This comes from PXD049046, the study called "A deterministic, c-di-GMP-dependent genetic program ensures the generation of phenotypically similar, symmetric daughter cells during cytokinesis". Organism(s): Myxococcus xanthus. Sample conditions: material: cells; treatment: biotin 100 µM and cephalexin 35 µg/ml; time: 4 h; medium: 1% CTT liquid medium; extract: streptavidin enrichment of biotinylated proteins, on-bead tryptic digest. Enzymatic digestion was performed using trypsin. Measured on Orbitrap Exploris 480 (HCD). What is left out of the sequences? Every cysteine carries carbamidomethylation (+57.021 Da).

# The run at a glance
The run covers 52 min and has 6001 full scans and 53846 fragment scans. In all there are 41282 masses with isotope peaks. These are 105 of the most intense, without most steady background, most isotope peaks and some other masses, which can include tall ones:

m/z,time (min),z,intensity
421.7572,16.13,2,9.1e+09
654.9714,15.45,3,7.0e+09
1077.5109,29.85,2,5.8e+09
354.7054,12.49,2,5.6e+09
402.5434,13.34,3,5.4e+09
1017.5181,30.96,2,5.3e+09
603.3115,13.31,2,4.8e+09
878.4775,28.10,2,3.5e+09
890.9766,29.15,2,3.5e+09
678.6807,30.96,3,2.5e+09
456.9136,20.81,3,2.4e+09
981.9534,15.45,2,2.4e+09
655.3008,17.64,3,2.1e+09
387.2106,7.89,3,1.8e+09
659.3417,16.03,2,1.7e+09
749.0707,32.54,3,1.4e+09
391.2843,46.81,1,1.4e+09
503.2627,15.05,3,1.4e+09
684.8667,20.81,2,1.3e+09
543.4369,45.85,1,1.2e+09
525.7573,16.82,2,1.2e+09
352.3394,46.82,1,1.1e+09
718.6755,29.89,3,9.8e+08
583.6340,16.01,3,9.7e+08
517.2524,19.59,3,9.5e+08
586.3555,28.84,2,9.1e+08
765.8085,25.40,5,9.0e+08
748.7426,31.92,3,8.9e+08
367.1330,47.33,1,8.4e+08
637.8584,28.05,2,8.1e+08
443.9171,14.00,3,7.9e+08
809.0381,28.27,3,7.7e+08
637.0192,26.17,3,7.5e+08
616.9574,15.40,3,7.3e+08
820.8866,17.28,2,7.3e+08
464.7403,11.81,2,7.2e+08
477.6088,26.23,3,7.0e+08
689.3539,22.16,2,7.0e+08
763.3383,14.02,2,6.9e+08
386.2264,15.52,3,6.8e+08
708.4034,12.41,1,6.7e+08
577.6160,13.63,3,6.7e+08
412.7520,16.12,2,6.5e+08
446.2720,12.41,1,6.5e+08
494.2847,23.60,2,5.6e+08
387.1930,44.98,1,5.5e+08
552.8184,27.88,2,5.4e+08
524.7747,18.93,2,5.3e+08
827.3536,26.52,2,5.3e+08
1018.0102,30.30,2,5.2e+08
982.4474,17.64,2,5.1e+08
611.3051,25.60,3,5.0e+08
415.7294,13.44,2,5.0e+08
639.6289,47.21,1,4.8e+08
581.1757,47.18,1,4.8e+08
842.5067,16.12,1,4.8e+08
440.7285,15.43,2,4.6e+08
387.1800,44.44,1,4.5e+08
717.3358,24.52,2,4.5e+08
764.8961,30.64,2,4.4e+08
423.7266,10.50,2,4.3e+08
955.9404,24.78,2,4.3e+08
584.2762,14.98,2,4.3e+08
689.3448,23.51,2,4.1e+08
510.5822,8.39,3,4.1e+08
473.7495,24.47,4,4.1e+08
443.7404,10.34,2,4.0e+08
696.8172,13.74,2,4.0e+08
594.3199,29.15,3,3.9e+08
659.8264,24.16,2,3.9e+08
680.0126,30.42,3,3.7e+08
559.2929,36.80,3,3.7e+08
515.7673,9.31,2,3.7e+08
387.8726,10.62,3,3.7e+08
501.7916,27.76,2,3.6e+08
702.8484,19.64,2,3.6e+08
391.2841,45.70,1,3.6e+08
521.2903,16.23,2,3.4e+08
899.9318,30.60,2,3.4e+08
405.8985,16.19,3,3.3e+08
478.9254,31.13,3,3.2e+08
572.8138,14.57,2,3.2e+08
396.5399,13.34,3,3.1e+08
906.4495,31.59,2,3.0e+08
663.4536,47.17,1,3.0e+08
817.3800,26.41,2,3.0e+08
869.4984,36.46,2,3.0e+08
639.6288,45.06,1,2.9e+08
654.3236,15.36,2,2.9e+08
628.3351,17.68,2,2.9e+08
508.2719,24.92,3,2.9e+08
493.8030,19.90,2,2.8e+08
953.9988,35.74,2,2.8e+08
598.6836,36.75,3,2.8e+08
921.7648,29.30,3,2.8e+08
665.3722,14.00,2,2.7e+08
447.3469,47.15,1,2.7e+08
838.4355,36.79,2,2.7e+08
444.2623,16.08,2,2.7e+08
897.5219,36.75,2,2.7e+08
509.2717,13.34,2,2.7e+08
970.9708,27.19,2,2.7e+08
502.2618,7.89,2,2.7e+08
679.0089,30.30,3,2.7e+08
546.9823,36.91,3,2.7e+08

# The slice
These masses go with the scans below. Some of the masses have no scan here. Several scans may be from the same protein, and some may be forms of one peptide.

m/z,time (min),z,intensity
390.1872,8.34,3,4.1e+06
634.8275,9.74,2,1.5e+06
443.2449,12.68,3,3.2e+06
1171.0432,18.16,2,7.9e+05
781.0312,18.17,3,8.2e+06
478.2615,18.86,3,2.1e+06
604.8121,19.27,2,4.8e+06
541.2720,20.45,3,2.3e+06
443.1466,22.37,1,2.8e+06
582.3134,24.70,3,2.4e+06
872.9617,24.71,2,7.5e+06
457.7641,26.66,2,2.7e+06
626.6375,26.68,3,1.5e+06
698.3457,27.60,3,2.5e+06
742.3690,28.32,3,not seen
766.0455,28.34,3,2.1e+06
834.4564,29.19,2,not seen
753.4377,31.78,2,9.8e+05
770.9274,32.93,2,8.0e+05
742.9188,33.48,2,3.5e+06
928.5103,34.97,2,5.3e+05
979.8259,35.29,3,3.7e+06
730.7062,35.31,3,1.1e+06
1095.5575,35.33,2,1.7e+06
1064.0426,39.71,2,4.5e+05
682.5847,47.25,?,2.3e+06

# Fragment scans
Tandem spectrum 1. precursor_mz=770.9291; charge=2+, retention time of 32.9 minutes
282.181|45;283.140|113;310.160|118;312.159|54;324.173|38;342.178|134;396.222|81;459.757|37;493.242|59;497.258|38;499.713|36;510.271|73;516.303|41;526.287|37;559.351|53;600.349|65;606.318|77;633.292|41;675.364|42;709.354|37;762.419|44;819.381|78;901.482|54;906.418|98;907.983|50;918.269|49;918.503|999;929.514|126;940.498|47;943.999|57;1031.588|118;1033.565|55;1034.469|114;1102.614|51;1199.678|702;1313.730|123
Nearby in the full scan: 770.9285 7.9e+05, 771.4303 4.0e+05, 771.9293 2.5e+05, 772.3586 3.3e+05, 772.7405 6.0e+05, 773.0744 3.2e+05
Peak assignments: [(282.18, "PAI internal"), (283.14, "NPA internal"), (324.17, "b3-H2O"), (342.18, "b3"), (459.76, "y8++"), (493.24, "b5-NH3"), (510.27, "b5"), (516.30, "y9++"), (559.35, "y5"), (600.35, "y11++"), (606.32, "b6-NH3"), (762.42, "precursor-NH3++"), (901.48, "y8-NH3"), (918.50, "y8"), (1031.59, "y9"), (1102.61, "y10"), (1199.68, "y11"), (1313.73, "y12")]
Putative peptide: NLNPAIPFDTLGIR (confidence 90%)
From: SDR family NAD(P)-dependent oxidoreductase (HNV28_24745, A0A7Y4ILM2)

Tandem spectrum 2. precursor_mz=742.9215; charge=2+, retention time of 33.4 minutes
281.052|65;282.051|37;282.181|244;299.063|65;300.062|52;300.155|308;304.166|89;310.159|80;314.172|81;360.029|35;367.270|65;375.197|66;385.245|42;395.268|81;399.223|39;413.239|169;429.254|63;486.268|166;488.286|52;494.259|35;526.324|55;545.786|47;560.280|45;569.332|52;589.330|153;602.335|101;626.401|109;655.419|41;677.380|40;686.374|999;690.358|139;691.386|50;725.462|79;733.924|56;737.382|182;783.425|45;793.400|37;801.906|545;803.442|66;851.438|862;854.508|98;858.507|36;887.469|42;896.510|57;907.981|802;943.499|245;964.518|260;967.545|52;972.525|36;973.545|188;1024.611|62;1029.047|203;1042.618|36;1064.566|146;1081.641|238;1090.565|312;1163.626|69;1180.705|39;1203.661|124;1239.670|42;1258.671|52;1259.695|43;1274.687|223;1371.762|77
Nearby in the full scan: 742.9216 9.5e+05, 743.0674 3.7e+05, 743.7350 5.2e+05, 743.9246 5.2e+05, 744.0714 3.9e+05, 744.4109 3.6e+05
Peak assignments: [(300.16, "LAD internal"), (385.25, "a4"), (399.22, "LADV internal"), (413.24, "b4"), (486.27, "y5"), (569.33, "b6"), (677.38, "y14-H2O++"), (686.37, "y14++"), (690.36, "y7"), (733.92, "precursor-H2O++"), (803.44, "y8"), (973.55, "y10"), (1258.67, "y13"), (1371.76, "y14")]
Putative peptide: LLADVGLLGFPNAGK (confidence 90%)
From: GTPase Obg (obg, Q1DC95)

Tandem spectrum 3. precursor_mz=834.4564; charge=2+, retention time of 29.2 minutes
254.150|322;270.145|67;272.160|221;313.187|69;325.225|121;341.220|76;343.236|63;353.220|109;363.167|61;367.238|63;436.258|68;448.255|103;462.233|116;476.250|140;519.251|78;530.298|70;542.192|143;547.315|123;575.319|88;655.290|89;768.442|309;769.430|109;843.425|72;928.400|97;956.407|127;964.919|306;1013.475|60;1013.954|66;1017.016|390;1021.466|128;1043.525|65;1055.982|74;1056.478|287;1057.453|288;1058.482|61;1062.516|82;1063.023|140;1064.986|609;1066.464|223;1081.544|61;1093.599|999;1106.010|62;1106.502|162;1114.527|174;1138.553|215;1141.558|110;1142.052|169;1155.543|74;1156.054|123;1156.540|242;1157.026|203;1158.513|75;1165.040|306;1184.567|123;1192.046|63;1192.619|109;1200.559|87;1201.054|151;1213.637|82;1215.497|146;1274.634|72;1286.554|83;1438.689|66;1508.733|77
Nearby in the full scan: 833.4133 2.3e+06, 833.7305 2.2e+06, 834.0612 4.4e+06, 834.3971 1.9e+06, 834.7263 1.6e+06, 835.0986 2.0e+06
Peak assignments: [(313.19, "b4"), (448.26, "a5"), (476.25, "b5"), (575.32, "b6"), (768.44, "y7"), (1093.60, "y10")]
Putative peptide: LGAAYVPLDPLNPATR (confidence 90%)
From: D-alanine--poly(Phosphoribitol) ligase (BHS09_21240, A0AAE6G1R7)

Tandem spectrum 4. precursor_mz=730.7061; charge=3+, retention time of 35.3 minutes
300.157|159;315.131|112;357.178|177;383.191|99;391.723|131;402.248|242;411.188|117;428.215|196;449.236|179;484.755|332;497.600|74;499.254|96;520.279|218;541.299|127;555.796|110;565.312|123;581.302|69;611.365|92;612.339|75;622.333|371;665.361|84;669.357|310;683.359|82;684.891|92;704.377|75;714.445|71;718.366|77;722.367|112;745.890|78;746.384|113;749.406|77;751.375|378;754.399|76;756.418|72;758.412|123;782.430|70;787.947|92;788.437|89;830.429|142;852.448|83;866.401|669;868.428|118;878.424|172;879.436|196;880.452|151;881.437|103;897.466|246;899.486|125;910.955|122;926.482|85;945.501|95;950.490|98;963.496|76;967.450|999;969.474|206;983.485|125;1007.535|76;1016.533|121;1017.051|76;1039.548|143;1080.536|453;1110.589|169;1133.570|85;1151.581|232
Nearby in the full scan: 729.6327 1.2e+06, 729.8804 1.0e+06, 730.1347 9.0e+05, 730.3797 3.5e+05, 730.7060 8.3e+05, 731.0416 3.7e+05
Peak assignments: [(300.16, "DAL internal"), (315.13, "b3"), (357.18, "GALD internal"), (402.25, "y4"), (411.19, "b4-NH3"), (428.22, "b4"), (541.30, "b5"), (565.31, "y5"), (622.33, "y6"), (669.36, "b7"), (751.38, "y7"), (866.40, "y8"), (897.47, "b9"), (950.49, "b10-H2O"), (967.45, "y9"), (1039.55, "b11"), (1080.54, "y10"), (1110.59, "b12"), (1133.57, "y11-H2O"), (1151.58, "y11")]
Putative peptide: QDALLGALDAAALTDEGYGVAR (confidence 99%)
From: Uncharacterized protein (MXAN_0743, Q1DEB4)

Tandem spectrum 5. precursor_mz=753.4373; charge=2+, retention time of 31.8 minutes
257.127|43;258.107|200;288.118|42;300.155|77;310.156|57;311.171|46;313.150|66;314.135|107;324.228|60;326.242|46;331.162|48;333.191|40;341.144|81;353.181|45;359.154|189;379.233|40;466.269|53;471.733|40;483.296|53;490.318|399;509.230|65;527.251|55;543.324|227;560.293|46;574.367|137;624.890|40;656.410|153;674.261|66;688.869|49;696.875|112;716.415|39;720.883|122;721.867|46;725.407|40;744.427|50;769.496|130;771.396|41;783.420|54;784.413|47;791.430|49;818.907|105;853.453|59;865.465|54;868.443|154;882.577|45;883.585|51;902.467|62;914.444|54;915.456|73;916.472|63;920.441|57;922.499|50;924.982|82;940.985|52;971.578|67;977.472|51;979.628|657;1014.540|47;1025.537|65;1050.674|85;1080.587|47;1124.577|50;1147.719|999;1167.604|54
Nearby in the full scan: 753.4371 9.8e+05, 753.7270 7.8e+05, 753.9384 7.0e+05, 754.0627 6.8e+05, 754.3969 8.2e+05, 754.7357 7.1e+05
Peak assignments: [(258.11, "b3"), (288.12, "DAT internal"), (324.23, "PLL internal"), (331.16, "a4"), (333.19, "y3"), (341.14, "b4-H2O"), (359.15, "b4"), (379.23, "PAPL internal"), (490.32, "y9++"), (509.23, "b6-H2O"), (527.25, "b6"), (543.32, "y5"), (574.37, "y11++"), (624.89, "y12++"), (656.41, "y6"), (744.43, "precursor-H2O++"), (769.50, "y7"), (882.58, "y8"), (979.63, "y9"), (1050.67, "y10"), (1147.72, "y11")]
Putative peptide: ADATPAPLLLPLSAR (confidence 99%)
From: SDR family NAD(P)-dependent oxidoreductase (HNV28_24745, A0A7Y4ILM2)

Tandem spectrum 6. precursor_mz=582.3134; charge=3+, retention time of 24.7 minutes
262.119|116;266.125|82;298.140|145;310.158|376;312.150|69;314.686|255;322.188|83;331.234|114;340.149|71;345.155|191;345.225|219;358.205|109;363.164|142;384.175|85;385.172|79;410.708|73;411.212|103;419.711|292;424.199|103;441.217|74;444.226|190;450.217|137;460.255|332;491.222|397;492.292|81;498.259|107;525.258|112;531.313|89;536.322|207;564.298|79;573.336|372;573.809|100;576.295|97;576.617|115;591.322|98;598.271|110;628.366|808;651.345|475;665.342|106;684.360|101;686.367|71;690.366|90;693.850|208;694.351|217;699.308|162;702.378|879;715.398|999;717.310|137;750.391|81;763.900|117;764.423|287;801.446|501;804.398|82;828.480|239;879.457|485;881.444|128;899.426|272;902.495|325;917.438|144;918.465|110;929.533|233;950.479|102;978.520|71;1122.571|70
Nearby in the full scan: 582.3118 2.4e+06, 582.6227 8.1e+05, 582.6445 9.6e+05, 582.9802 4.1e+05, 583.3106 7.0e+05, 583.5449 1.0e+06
Peak assignments: [(298.14, "PAE internal"), (314.69, "y6++"), (331.23, "y3"), (358.21, "y7++"), (385.17, "SPAE internal"), (450.22, "b7-H2O++"), (531.31, "y5"), (628.37, "y6"), (715.40, "y7"), (763.90, "y13-H2O++"), (828.48, "y8"), (899.43, "b7-H2O"), (917.44, "b7"), (929.53, "y9")]
Putative peptide: SISSSK(+226.08)TLSPAELAK (confidence 40%) or none of these (confidence 60%)
From: Tetratricopeptide repeat protein (HNV28_35495, A0A7Y4IQR6), if the peptide is right

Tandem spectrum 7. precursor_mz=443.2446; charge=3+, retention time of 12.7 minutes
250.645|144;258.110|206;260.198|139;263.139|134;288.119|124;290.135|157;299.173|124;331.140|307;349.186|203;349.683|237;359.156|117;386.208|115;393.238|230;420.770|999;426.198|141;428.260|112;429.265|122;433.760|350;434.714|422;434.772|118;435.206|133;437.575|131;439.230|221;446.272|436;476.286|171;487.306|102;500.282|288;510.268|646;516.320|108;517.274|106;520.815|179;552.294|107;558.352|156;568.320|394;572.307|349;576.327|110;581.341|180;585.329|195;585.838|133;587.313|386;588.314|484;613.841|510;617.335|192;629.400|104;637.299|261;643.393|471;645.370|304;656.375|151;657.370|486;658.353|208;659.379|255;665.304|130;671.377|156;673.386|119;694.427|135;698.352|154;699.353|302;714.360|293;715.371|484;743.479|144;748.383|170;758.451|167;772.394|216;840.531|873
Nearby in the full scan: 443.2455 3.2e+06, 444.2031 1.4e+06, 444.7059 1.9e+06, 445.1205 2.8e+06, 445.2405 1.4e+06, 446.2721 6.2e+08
Peak assignments: [(258.11, "GEA internal"), (260.20, "y2"), (288.12, "b3"), (299.17, "ANL internal"), (359.16, "b4"), (420.77, "y8++"), (437.58, "precursor-NH3+++"), (476.29, "y9-H2O++"), (520.82, "y10++"), (576.33, "y11-H2O++"), (581.34, "PGKANL internal"), (585.33, "y11++"), (613.84, "y12++"), (743.48, "y7"), (840.53, "y8")]
Putative peptide: TGEAEPGKANLLK (confidence 99%)
From: Tetratricopeptide repeat protein (HNV28_35495, A0A7Y4IQR6)

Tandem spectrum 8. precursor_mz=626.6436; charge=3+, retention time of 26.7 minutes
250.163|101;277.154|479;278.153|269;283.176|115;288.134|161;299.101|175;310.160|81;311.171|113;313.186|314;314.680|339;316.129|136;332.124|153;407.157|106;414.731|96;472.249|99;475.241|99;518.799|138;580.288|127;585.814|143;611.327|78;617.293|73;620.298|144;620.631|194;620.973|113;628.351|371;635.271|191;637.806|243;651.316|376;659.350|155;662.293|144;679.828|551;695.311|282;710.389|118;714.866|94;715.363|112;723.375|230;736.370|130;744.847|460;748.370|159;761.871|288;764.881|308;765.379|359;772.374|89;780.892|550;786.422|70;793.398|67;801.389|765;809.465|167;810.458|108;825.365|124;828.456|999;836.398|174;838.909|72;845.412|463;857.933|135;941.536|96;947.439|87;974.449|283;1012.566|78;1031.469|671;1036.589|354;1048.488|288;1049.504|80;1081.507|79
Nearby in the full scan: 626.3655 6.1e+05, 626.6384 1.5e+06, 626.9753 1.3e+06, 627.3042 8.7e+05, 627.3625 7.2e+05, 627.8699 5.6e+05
Peak assignments: [(277.15, "b2"), (283.18, "KGP internal"), (475.24, "y3"), (580.29, "y9++"), (620.97, "precursor-NH3+++"), (635.27, "y4"), (637.81, "y10++"), (695.31, "y11++"), (744.85, "y12++"), (801.39, "y13++"), (857.93, "y14++"), (974.45, "y7"), (1031.47, "y8")]
Putative peptide: YLLVDDKGPEICWNR (confidence 99%)
From: D-alanine--poly(Phosphoribitol) ligase (BHS09_21240, A0AAE6G1R7)

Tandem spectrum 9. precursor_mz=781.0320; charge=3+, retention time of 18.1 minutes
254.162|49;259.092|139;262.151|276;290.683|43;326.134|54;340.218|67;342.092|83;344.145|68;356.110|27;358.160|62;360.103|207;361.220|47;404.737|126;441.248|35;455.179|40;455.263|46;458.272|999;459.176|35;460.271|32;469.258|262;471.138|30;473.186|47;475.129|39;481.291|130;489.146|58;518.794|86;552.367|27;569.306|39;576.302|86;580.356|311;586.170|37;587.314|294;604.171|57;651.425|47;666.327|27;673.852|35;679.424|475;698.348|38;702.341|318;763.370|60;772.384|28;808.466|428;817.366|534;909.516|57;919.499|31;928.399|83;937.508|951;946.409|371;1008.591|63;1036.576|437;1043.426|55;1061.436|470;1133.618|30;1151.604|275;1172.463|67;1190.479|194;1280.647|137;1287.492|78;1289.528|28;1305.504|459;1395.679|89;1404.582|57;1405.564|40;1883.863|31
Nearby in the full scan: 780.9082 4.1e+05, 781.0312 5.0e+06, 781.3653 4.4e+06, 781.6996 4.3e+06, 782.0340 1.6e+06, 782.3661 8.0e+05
Peak assignments: [(254.16, "b2"), (259.09, "EE internal"), (262.15, "y2"), (290.68, "b5++"), (326.13, "EVD-H2O internal"), (340.22, "b6++"), (342.09, "DED-H2O internal"), (344.15, "EVD internal"), (358.16, "VEE internal"), (360.10, "DED internal"), (361.22, "y3"), (404.74, "b7++"), (441.25, "y4-NH3"), (458.27, "y4"), (469.26, "b8++"), (473.19, "EEVD internal"), (475.13, "DEDD internal"), (481.29, "b4"), (489.15, "DEDE internal"), (518.79, "b9++"), (569.31, "y5-H2O"), (576.30, "b10++"), (580.36, "b5"), (587.31, "y5"), (651.43, "a6"), (679.42, "b6"), (702.34, "y6"), (808.47, "b7"), (817.37, "y7"), (909.52, "a8"), (919.50, "b8-H2O"), (928.40, "y8-H2O"), (937.51, "b8"), (946.41, "y8"), (1036.58, "b9"), (1043.43, "y9-H2O"), (1061.44, "y9"), (1151.60, "b10"), (1172.46, "y10-H2O"), (1190.48, "y10"), (1280.65, "b11"), (1287.49, "y11-H2O"), (1305.50, "y11"), (1395.68, "b12"), (1404.58, "y12")]
Putative peptide: RPQVVVEEVDEDEDDEPVSR (confidence 99%)
From: Tetratricopeptide repeat protein (HNV28_35495, A0A7Y4IQR6)

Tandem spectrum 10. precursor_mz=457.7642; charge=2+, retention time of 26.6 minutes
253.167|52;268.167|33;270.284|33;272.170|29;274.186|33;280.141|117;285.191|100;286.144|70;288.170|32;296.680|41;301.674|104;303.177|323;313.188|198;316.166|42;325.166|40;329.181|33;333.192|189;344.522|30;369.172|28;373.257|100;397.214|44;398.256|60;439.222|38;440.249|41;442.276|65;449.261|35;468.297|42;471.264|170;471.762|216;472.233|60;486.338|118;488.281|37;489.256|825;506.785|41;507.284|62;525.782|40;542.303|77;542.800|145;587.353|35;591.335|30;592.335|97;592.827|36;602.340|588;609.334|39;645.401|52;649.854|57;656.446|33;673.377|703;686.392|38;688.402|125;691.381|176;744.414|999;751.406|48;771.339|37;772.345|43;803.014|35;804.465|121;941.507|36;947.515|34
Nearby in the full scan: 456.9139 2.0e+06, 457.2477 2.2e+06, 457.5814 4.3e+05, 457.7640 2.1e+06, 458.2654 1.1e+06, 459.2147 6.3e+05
Peak assignments: [(285.19, "a4"), (301.67, "y5++"), (303.18, "y3"), (313.19, "b4"), (472.23, "y4-NH3"), (489.26, "y4"), (602.34, "y5"), (673.38, "y6"), (744.41, "y7")]
Putative peptide: GLAALWGAR (confidence 99%)
From: Uncharacterized protein (MXAN_0743, Q1DEB4)

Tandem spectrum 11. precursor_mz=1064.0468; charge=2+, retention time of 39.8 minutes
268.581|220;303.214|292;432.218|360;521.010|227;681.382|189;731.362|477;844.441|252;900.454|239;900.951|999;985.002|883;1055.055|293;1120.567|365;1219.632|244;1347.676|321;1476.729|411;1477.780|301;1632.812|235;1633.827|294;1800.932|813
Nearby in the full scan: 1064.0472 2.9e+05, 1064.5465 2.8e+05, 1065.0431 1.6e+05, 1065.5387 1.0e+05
Peak assignments: [(432.22, "y4"), (731.36, "y7"), (844.44, "y8"), (900.95, "y17++"), (985.00, "y19++"), (1055.06, "precursor-H2O++"), (1120.57, "y10"), (1219.63, "y11"), (1347.68, "y12"), (1476.73, "y13"), (1632.81, "y15"), (1633.83, "y15 iso1"), (1800.93, "y17")]
Putative peptide: GTPAPAGVEQVFEIALDGAER (confidence 90%)
From: SDR family NAD(P)-dependent oxidoreductase (HNV28_24745, A0A7Y4ILM2)

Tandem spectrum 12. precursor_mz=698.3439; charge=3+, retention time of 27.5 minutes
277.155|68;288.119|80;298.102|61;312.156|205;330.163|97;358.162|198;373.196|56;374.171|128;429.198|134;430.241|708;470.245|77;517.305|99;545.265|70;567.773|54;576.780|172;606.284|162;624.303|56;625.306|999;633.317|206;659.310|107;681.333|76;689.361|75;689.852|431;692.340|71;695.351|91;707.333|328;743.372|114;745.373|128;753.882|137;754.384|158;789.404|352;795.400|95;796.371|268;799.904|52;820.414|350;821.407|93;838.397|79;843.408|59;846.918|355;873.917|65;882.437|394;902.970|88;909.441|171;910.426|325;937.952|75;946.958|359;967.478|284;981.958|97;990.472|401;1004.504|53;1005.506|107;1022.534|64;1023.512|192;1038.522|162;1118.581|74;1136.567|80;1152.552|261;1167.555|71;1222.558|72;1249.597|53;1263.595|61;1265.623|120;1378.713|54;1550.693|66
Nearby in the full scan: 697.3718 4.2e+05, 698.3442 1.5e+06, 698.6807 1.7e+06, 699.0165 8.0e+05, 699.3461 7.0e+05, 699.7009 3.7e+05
Peak assignments: [(288.12, "SEA internal"), (312.16, "b3-H2O"), (330.16, "b3"), (430.24, "y4"), (545.27, "y5"), (624.30, "y11-H2O++"), (633.32, "y11++"), (659.31, "y6"), (681.33, "y12-NH3++"), (689.85, "y12++"), (692.34, "precursor-H2O+++"), (745.37, "y13-NH3++"), (753.88, "y13++"), (754.38, "y13++ iso1"), (789.40, "y14++"), (796.37, "y7"), (838.40, "y15-NH3++"), (846.92, "y15++"), (873.92, "y16-NH3++"), (882.44, "y16++"), (909.44, "y8"), (937.95, "y17-H2O++"), (946.96, "y17++"), (981.96, "y18-NH3++"), (990.47, "y18++"), (1005.51, "y9-NH3"), (1022.53, "y9"), (1118.58, "y10-H2O"), (1136.57, "y10"), (1167.56, "b11-NH3"), (1265.62, "y11"), (1378.71, "y12")]
Putative peptide: LSEADAQIENLLHNDPASR (confidence 99%)
From: Crp/Fnr family transcriptional regulator (HNV28_24095, A0A4Y6C7K3)

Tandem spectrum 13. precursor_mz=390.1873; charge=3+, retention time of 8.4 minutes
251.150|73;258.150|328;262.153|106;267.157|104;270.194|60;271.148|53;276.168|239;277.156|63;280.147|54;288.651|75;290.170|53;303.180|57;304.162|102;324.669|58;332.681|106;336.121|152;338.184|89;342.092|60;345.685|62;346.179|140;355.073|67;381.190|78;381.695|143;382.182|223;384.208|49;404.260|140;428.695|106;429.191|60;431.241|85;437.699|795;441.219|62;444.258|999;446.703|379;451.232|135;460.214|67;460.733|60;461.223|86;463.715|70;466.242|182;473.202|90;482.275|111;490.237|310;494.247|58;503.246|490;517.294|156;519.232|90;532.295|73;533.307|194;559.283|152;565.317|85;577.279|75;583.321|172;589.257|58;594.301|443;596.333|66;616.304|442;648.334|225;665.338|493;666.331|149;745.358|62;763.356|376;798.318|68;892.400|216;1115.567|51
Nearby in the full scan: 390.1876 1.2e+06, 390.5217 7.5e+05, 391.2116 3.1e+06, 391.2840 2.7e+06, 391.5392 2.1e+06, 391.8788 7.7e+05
Peak assignments: [(258.15, "y4-H2O++"), (267.16, "y4++"), (276.17, "y2"), (277.16, "b2"), (324.67, "y5++"), (382.18, "y6++"), (404.26, "y3"), (437.70, "y7-H2O++"), (446.70, "y7++"), (494.25, "y8-H2O++"), (503.25, "y8++"), (533.31, "y4"), (648.33, "y5"), (745.36, "y6-H2O"), (763.36, "y6"), (892.40, "y7")]
Putative peptide: YLEDDEKTR (confidence 99%)
From: Uncharacterized protein (MXAN_0743, Q1DEB4)
Likely also present: YGDPATR (2+), giving b3 336.12, y4 444.26, y5 559.28, y6 616.30

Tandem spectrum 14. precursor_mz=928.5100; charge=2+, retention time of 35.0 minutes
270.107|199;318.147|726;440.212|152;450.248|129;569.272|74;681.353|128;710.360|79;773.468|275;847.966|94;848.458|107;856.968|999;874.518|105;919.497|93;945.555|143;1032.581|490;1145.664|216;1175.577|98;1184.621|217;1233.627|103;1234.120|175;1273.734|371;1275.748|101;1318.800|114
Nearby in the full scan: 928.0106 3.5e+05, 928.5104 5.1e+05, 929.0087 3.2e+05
Peak assignments: [(270.11, "PGD internal"), (440.21, "PGDGL internal"), (450.25, "y4"), (710.36, "b9"), (773.47, "y7"), (847.97, "y18-H2O++"), (848.46, "y18-NH3++"), (856.97, "y18++"), (874.52, "y8"), (919.50, "precursor-NH3++"), (945.56, "y9"), (1032.58, "y10"), (1145.66, "y11"), (1273.73, "y13")]
Putative peptide: AAPGDGLGALSATPLIGFAR at M+1 (confidence 90%)
From: SDR family NAD(P)-dependent oxidoreductase (HNV28_24745, A0A7Y4ILM2)

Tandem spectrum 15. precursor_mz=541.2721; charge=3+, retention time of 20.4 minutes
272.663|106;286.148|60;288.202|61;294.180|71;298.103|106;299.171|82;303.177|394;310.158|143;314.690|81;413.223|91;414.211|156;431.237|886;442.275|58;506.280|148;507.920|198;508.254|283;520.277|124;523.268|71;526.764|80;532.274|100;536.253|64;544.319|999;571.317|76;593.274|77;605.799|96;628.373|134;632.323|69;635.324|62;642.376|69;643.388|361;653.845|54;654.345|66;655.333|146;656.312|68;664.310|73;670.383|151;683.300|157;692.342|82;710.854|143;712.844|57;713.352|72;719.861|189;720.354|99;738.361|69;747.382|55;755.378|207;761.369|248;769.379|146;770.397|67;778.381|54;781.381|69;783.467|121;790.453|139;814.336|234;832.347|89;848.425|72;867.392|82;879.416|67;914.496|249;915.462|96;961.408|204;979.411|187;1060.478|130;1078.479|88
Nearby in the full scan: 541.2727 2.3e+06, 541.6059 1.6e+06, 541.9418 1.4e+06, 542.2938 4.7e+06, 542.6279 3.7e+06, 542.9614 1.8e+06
Peak assignments: [(272.66, "y5++"), (286.15, "y3-NH3"), (298.10, "b3-H2O"), (303.18, "y3"), (413.22, "y4-H2O"), (414.21, "y4-NH3"), (431.24, "y4"), (536.25, "KEMF internal"), (544.32, "y5"), (643.39, "y6"), (653.85, "y12++"), (654.35, "y12++ iso1"), (683.30, "b7-H2O"), (738.36, "y14-NH3++"), (790.45, "y7"), (814.34, "b8-H2O"), (832.35, "b8"), (961.41, "b9-H2O"), (979.41, "b9"), (1060.48, "b10-H2O"), (1078.48, "b10")]
Putative peptide: EGEAGKEMFVIQAGR (confidence 90%)
From: Crp/Fnr family transcriptional regulator (HNV28_24095, A0A4Y6C7K3)

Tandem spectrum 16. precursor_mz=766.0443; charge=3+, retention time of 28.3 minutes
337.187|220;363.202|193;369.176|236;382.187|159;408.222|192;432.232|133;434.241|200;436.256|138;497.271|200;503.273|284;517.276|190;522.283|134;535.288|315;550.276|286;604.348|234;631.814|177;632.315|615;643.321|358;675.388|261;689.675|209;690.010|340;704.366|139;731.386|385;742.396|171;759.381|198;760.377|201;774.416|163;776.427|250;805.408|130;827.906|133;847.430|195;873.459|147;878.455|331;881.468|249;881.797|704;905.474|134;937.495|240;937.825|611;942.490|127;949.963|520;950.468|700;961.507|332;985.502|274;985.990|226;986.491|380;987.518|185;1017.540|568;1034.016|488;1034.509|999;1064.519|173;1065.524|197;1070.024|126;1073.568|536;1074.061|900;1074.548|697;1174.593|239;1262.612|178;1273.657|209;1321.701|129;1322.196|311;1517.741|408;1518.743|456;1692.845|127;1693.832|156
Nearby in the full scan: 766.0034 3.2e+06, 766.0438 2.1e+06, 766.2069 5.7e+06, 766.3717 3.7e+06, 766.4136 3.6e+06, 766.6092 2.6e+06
Peak assignments: [(337.19, "APAP internal"), (382.19, "PFH internal"), (432.23, "y3"), (503.27, "y4"), (550.28, "PAPFH internal"), (631.81, "y11++"), (632.32, "y5"), (689.68, "y19+++"), (690.01, "y19+++ iso1"), (731.39, "y6"), (759.38, "y14++"), (760.38, "precursor-NH3+++"), (827.91, "y15++"), (878.46, "y7"), (949.96, "y17++"), (950.47, "y17++ iso1"), (1034.02, "y19++"), (1034.51, "b11"), (1064.52, "y9"), (1065.52, "y9 iso1"), (1262.61, "y11"), (1517.74, "y14"), (1518.74, "y14 iso1")]
Putative peptide: ASAPAPFHPGTPTGEFVEAAWR (confidence 99%)
From: Uncharacterized protein (MXAN_0743, Q1DEB4)

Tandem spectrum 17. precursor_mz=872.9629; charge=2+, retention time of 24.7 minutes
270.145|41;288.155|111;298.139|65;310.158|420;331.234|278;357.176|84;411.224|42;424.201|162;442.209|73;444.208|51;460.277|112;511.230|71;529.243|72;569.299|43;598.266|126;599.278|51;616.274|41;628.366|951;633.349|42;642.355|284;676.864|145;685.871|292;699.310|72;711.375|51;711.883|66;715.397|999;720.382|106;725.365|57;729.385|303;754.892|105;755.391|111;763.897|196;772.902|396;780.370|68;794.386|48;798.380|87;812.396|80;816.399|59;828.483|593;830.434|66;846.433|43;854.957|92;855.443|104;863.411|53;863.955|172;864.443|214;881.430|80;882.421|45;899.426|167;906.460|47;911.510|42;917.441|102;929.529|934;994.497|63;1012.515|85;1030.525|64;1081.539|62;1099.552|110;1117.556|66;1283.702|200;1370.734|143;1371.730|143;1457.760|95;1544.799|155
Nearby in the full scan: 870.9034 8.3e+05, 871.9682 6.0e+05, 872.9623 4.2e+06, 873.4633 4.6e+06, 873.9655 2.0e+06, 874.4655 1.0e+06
Peak assignments: [(270.15, "b3-H2O"), (288.16, "b3"), (298.14, "PAE internal"), (331.23, "y3"), (357.18, "b4-H2O"), (411.22, "PAEL internal"), (424.20, "SK(+226.08)-H2O internal"), (442.21, "SK(+226.08) internal"), (444.21, "b5-H2O"), (460.28, "y4"), (511.23, "SSK(+226.08)-H2O internal"), (529.24, "SSK(+226.08) internal"), (616.27, "SSSK(+226.08) internal"), (628.37, "y6"), (633.35, "y10-H2O++"), (642.36, "y10++"), (676.86, "y11-H2O++"), (685.87, "y11++"), (715.40, "y7"), (720.38, "y12-H2O++"), (729.39, "y12++"), (755.39, "b13-H2O++"), (763.90, "y13-H2O++"), (772.90, "y13++"), (798.38, "b6-H2O"), (816.40, "b6"), (828.48, "y8"), (863.96, "precursor-H2O++"), (864.44, "precursor-NH3++"), (899.43, "b7-H2O"), (917.44, "b7"), (929.53, "y9"), (1012.52, "b8-H2O"), (1030.53, "b8"), (1099.55, "b9-H2O"), (1117.56, "b9"), (1283.70, "y10"), (1370.73, "y11"), (1371.73, "y11 iso1"), (1457.76, "y12"), (1544.80, "y13")]
Putative peptide: SISSSK(+226.08)TLSPAELAK (confidence 90%)
From: Tetratricopeptide repeat protein (HNV28_35495, A0A7Y4IQR6)

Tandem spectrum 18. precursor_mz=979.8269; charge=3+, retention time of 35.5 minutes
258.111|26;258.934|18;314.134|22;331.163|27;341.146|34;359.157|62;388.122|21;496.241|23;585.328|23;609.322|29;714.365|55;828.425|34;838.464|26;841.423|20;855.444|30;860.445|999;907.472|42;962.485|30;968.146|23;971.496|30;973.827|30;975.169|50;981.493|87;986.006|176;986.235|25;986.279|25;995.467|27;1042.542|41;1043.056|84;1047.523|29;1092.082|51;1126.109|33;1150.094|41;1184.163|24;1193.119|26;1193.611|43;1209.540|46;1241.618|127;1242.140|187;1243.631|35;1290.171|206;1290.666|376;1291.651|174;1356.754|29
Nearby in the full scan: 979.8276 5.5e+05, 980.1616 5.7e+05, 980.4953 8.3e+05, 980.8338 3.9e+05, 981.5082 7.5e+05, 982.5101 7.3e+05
Peak assignments: [(258.11, "b3"), (314.13, "SPE internal"), (331.16, "a4"), (341.15, "b4-H2O"), (359.16, "b4"), (496.24, "PPSDV internal"), (585.33, "y5"), (609.32, "PPSDVI internal"), (714.37, "y12++"), (973.83, "precursor-H2O+++"), (986.01, "y17++"), (1042.54, "y18++"), (1092.08, "y19++"), (1193.12, "y21++"), (1193.61, "y21++ iso1"), (1241.62, "y22++"), (1290.17, "y23++"), (1290.67, "y23++ iso1")]
Putative peptide: AEGTPPSDVIPALFDEEPRFPSPEIAR (confidence 90%)
From: Uncharacterized protein (MXAN_0743, Q1DEB4)

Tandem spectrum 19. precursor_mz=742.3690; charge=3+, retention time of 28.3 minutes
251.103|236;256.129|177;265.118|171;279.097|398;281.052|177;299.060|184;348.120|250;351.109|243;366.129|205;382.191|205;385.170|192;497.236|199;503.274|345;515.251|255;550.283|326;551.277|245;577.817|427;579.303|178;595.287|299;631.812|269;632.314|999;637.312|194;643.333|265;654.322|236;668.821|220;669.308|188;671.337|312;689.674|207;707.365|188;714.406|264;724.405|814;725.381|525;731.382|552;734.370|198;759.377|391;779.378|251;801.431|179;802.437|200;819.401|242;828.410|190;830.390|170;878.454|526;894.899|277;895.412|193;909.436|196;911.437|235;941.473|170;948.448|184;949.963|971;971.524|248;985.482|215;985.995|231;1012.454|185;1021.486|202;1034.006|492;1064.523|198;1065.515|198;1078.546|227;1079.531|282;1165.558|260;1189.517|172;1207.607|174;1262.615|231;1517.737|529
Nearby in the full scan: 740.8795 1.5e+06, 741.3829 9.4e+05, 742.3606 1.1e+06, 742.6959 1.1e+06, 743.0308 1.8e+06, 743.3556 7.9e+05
Compared with scan 16, this peptide measures about 71.03 Da lighter. Shared peaks include that scan's y9, y11, y11++, y14, y14++, y17++, y19++ and y19+++.
Peak assignments: [(256.13, "b3"), (382.19, "PFH internal"), (385.17, "PTGE internal"), (503.27, "y4"), (631.81, "y11++"), (632.31, "y5"), (637.31, "PFHPGT internal"), (689.67, "y19+++"), (731.38, "y6"), (759.38, "y14++"), (878.45, "y7"), (949.96, "y17++"), (985.48, "y18++"), (1034.01, "y19++"), (1064.52, "y9"), (1165.56, "y10"), (1262.62, "y11"), (1517.74, "y14")]
Putative peptide: SAPAPFHPGTPTGEFVEAAWR (confidence 90%)
From: Uncharacterized protein (MXAN_0743, Q1DEB4)

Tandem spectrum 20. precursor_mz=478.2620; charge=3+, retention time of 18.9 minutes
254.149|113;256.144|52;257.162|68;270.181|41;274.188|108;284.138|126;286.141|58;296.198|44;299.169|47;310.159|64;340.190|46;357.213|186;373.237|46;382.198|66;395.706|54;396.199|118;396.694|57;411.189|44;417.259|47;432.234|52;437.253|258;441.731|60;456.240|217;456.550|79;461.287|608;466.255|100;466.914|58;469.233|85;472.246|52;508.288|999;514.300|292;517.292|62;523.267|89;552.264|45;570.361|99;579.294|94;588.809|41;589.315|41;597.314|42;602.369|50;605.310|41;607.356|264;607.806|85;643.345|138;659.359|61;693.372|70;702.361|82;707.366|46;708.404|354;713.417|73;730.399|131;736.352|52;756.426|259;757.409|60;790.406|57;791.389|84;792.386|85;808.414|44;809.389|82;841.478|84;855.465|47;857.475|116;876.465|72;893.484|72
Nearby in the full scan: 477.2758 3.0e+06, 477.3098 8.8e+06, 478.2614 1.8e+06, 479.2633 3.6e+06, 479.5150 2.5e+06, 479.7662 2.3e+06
Peak assignments: [(257.16, "b2"), (274.19, "y2"), (437.25, "y3"), (508.29, "y4"), (523.27, "b4-NH3"), (588.81, "y10++"), (589.32, "y10++ iso1"), (597.31, "b5"), (607.36, "y5"), (707.37, "b6-H2O"), (708.40, "y6"), (808.41, "b7-H2O"), (809.39, "b7-NH3"), (876.47, "y8-NH3"), (893.48, "y8")]
Putative peptide: QKPWGQTVAYVR (confidence 99%)
From: Glyoxalase family protein (MXAN_0496, Q1DF07)
Likely also present: VTLEPLER (2+), giving y4 514.30, y5 643.35, y6 756.43, y7 857.48

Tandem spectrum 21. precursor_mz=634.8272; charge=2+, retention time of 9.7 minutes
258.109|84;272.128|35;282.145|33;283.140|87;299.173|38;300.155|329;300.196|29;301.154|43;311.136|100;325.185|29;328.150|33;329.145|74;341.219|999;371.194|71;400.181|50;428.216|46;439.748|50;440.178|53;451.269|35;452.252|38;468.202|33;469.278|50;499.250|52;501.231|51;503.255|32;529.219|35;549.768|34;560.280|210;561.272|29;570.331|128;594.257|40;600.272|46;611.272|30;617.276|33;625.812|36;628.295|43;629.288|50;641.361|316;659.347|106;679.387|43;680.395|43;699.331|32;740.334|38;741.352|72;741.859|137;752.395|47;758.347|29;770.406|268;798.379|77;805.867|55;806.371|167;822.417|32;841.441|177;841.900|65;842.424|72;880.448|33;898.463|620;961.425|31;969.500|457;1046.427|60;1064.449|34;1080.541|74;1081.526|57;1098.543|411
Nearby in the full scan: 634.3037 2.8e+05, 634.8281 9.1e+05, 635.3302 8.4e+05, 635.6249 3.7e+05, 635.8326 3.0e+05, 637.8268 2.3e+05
Peak assignments: [(258.11, "EAG internal"), (282.15, "b3-H2O"), (300.16, "b3"), (329.15, "EAGA internal"), (341.22, "y3"), (371.19, "b4"), (428.22, "b5"), (451.27, "y4-H2O"), (452.25, "y4-NH3"), (469.28, "y4"), (499.25, "b6"), (628.30, "b7"), (641.36, "y6"), (699.33, "b8"), (752.40, "y7-H2O"), (770.41, "y7"), (841.44, "y8"), (880.45, "y9-H2O"), (898.46, "y9"), (969.50, "y10"), (1080.54, "y11-H2O"), (1081.53, "y11-NH3"), (1098.54, "y11")]
Putative peptide: AVEAGAEATQPPK (confidence 99%)
From: Glyoxalase family protein (MXAN_0496, Q1DF07)

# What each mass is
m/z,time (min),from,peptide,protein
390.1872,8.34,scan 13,YLEDDEKTR,Uncharacterized protein (Q1DEB4)
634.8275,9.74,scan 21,AVEAGAEATQPPK,Glyoxalase family protein (Q1DF07)
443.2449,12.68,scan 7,TGEAEPGKANLLK,Tetratricopeptide repeat protein (A0A7Y4IQR6)
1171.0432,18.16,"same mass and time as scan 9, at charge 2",RPQVVVEEVDEDEDDEPVSR,Tetratricopeptide repeat protein (A0A7Y4IQR6)
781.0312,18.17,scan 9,RPQVVVEEVDEDEDDEPVSR,Tetratricopeptide repeat protein (A0A7Y4IQR6)
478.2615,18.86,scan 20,QKPWGQTVAYVR,Glyoxalase family protein (Q1DF07)
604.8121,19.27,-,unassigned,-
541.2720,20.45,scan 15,EGEAGKEMFVIQAGR,Crp/Fnr family transcriptional regulator (A0A4Y6C7K3)
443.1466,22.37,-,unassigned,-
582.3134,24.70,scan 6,SISSSK(+226.08)TLSPAELAK (only a guess),"Tetratricopeptide repeat protein (A0A7Y4IQR6), if the peptide is right"
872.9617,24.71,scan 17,SISSSK(+226.08)TLSPAELAK,Tetratricopeptide repeat protein (A0A7Y4IQR6)
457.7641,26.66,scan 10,GLAALWGAR,Uncharacterized protein (Q1DEB4)
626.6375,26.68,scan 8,YLLVDDKGPEICWNR,D-alanine--poly(Phosphoribitol) ligase (A0AAE6G1R7)
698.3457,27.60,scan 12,LSEADAQIENLLHNDPASR,Crp/Fnr family transcriptional regulator (A0A4Y6C7K3)
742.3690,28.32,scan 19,SAPAPFHPGTPTGEFVEAAWR,Uncharacterized protein (Q1DEB4)
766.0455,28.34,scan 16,ASAPAPFHPGTPTGEFVEAAWR,Uncharacterized protein (Q1DEB4)
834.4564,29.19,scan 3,LGAAYVPLDPLNPATR,D-alanine--poly(Phosphoribitol) ligase (A0AAE6G1R7)
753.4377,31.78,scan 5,ADATPAPLLLPLSAR,SDR family NAD(P)-dependent oxidoreductase (A0A7Y4ILM2)
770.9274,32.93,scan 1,NLNPAIPFDTLGIR,SDR family NAD(P)-dependent oxidoreductase (A0A7Y4ILM2)
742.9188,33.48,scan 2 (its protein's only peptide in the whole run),LLADVGLLGFPNAGK,obg (rests on one peptide)
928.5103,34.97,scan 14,AAPGDGLGALSATPLIGFAR at M+1,SDR family NAD(P)-dependent oxidoreductase (A0A7Y4ILM2)
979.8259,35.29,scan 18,AEGTPPSDVIPALFDEEPRFPSPEIAR,Uncharacterized protein (Q1DEB4)
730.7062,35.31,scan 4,QDALLGALDAAALTDEGYGVAR,Uncharacterized protein (Q1DEB4)
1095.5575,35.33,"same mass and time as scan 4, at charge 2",QDALLGALDAAALTDEGYGVAR,Uncharacterized protein (Q1DEB4)
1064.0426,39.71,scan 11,GTPAPAGVEQVFEIALDGAER,SDR family NAD(P)-dependent oxidoreductase (A0A7Y4ILM2)
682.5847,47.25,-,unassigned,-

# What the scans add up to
- Scans 1, 5, 11 and 14: 4 peptides of SDR family NAD(P)-dependent oxidoreductase (HNV28_24745, A0A7Y4ILM2). These scans cover residues 384-397, 443-457, 1324-1343 and 1413-1433 of its 2149 residues.
- Scans 3 and 8: 2 peptides of D-alanine--poly(Phosphoribitol) ligase (BHS09_21240, A0AAE6G1R7). These scans cover residues 74-89 and 122-136 of its 504 residues.
- Scans 4, 10, 13, 16, 18 and 19: 6 peptides of Uncharacterized protein (MXAN_0743, Q1DEB4). These scans cover residues 53-79, 114-144, 155-176 and 249-257 of its 260 residues.
- Scans 7, 9 and 17: 3 peptides of Tetratricopeptide repeat protein (HNV28_35495, A0A7Y4IQR6). These scans cover residues 2-16, 108-120 and 218-237 of its 787 residues. Scan 6 may belong here too.
- Scans 12 and 15: 2 peptides of Crp/Fnr family transcriptional regulator (HNV28_24095, A0A4Y6C7K3). These scans cover residues 24-38 and 114-132 of its 216 residues.
- Scans 20 and 21: 2 peptides of Glyoxalase family protein (MXAN_0496, Q1DF07). These scans cover residues 90-114 of its 129 residues.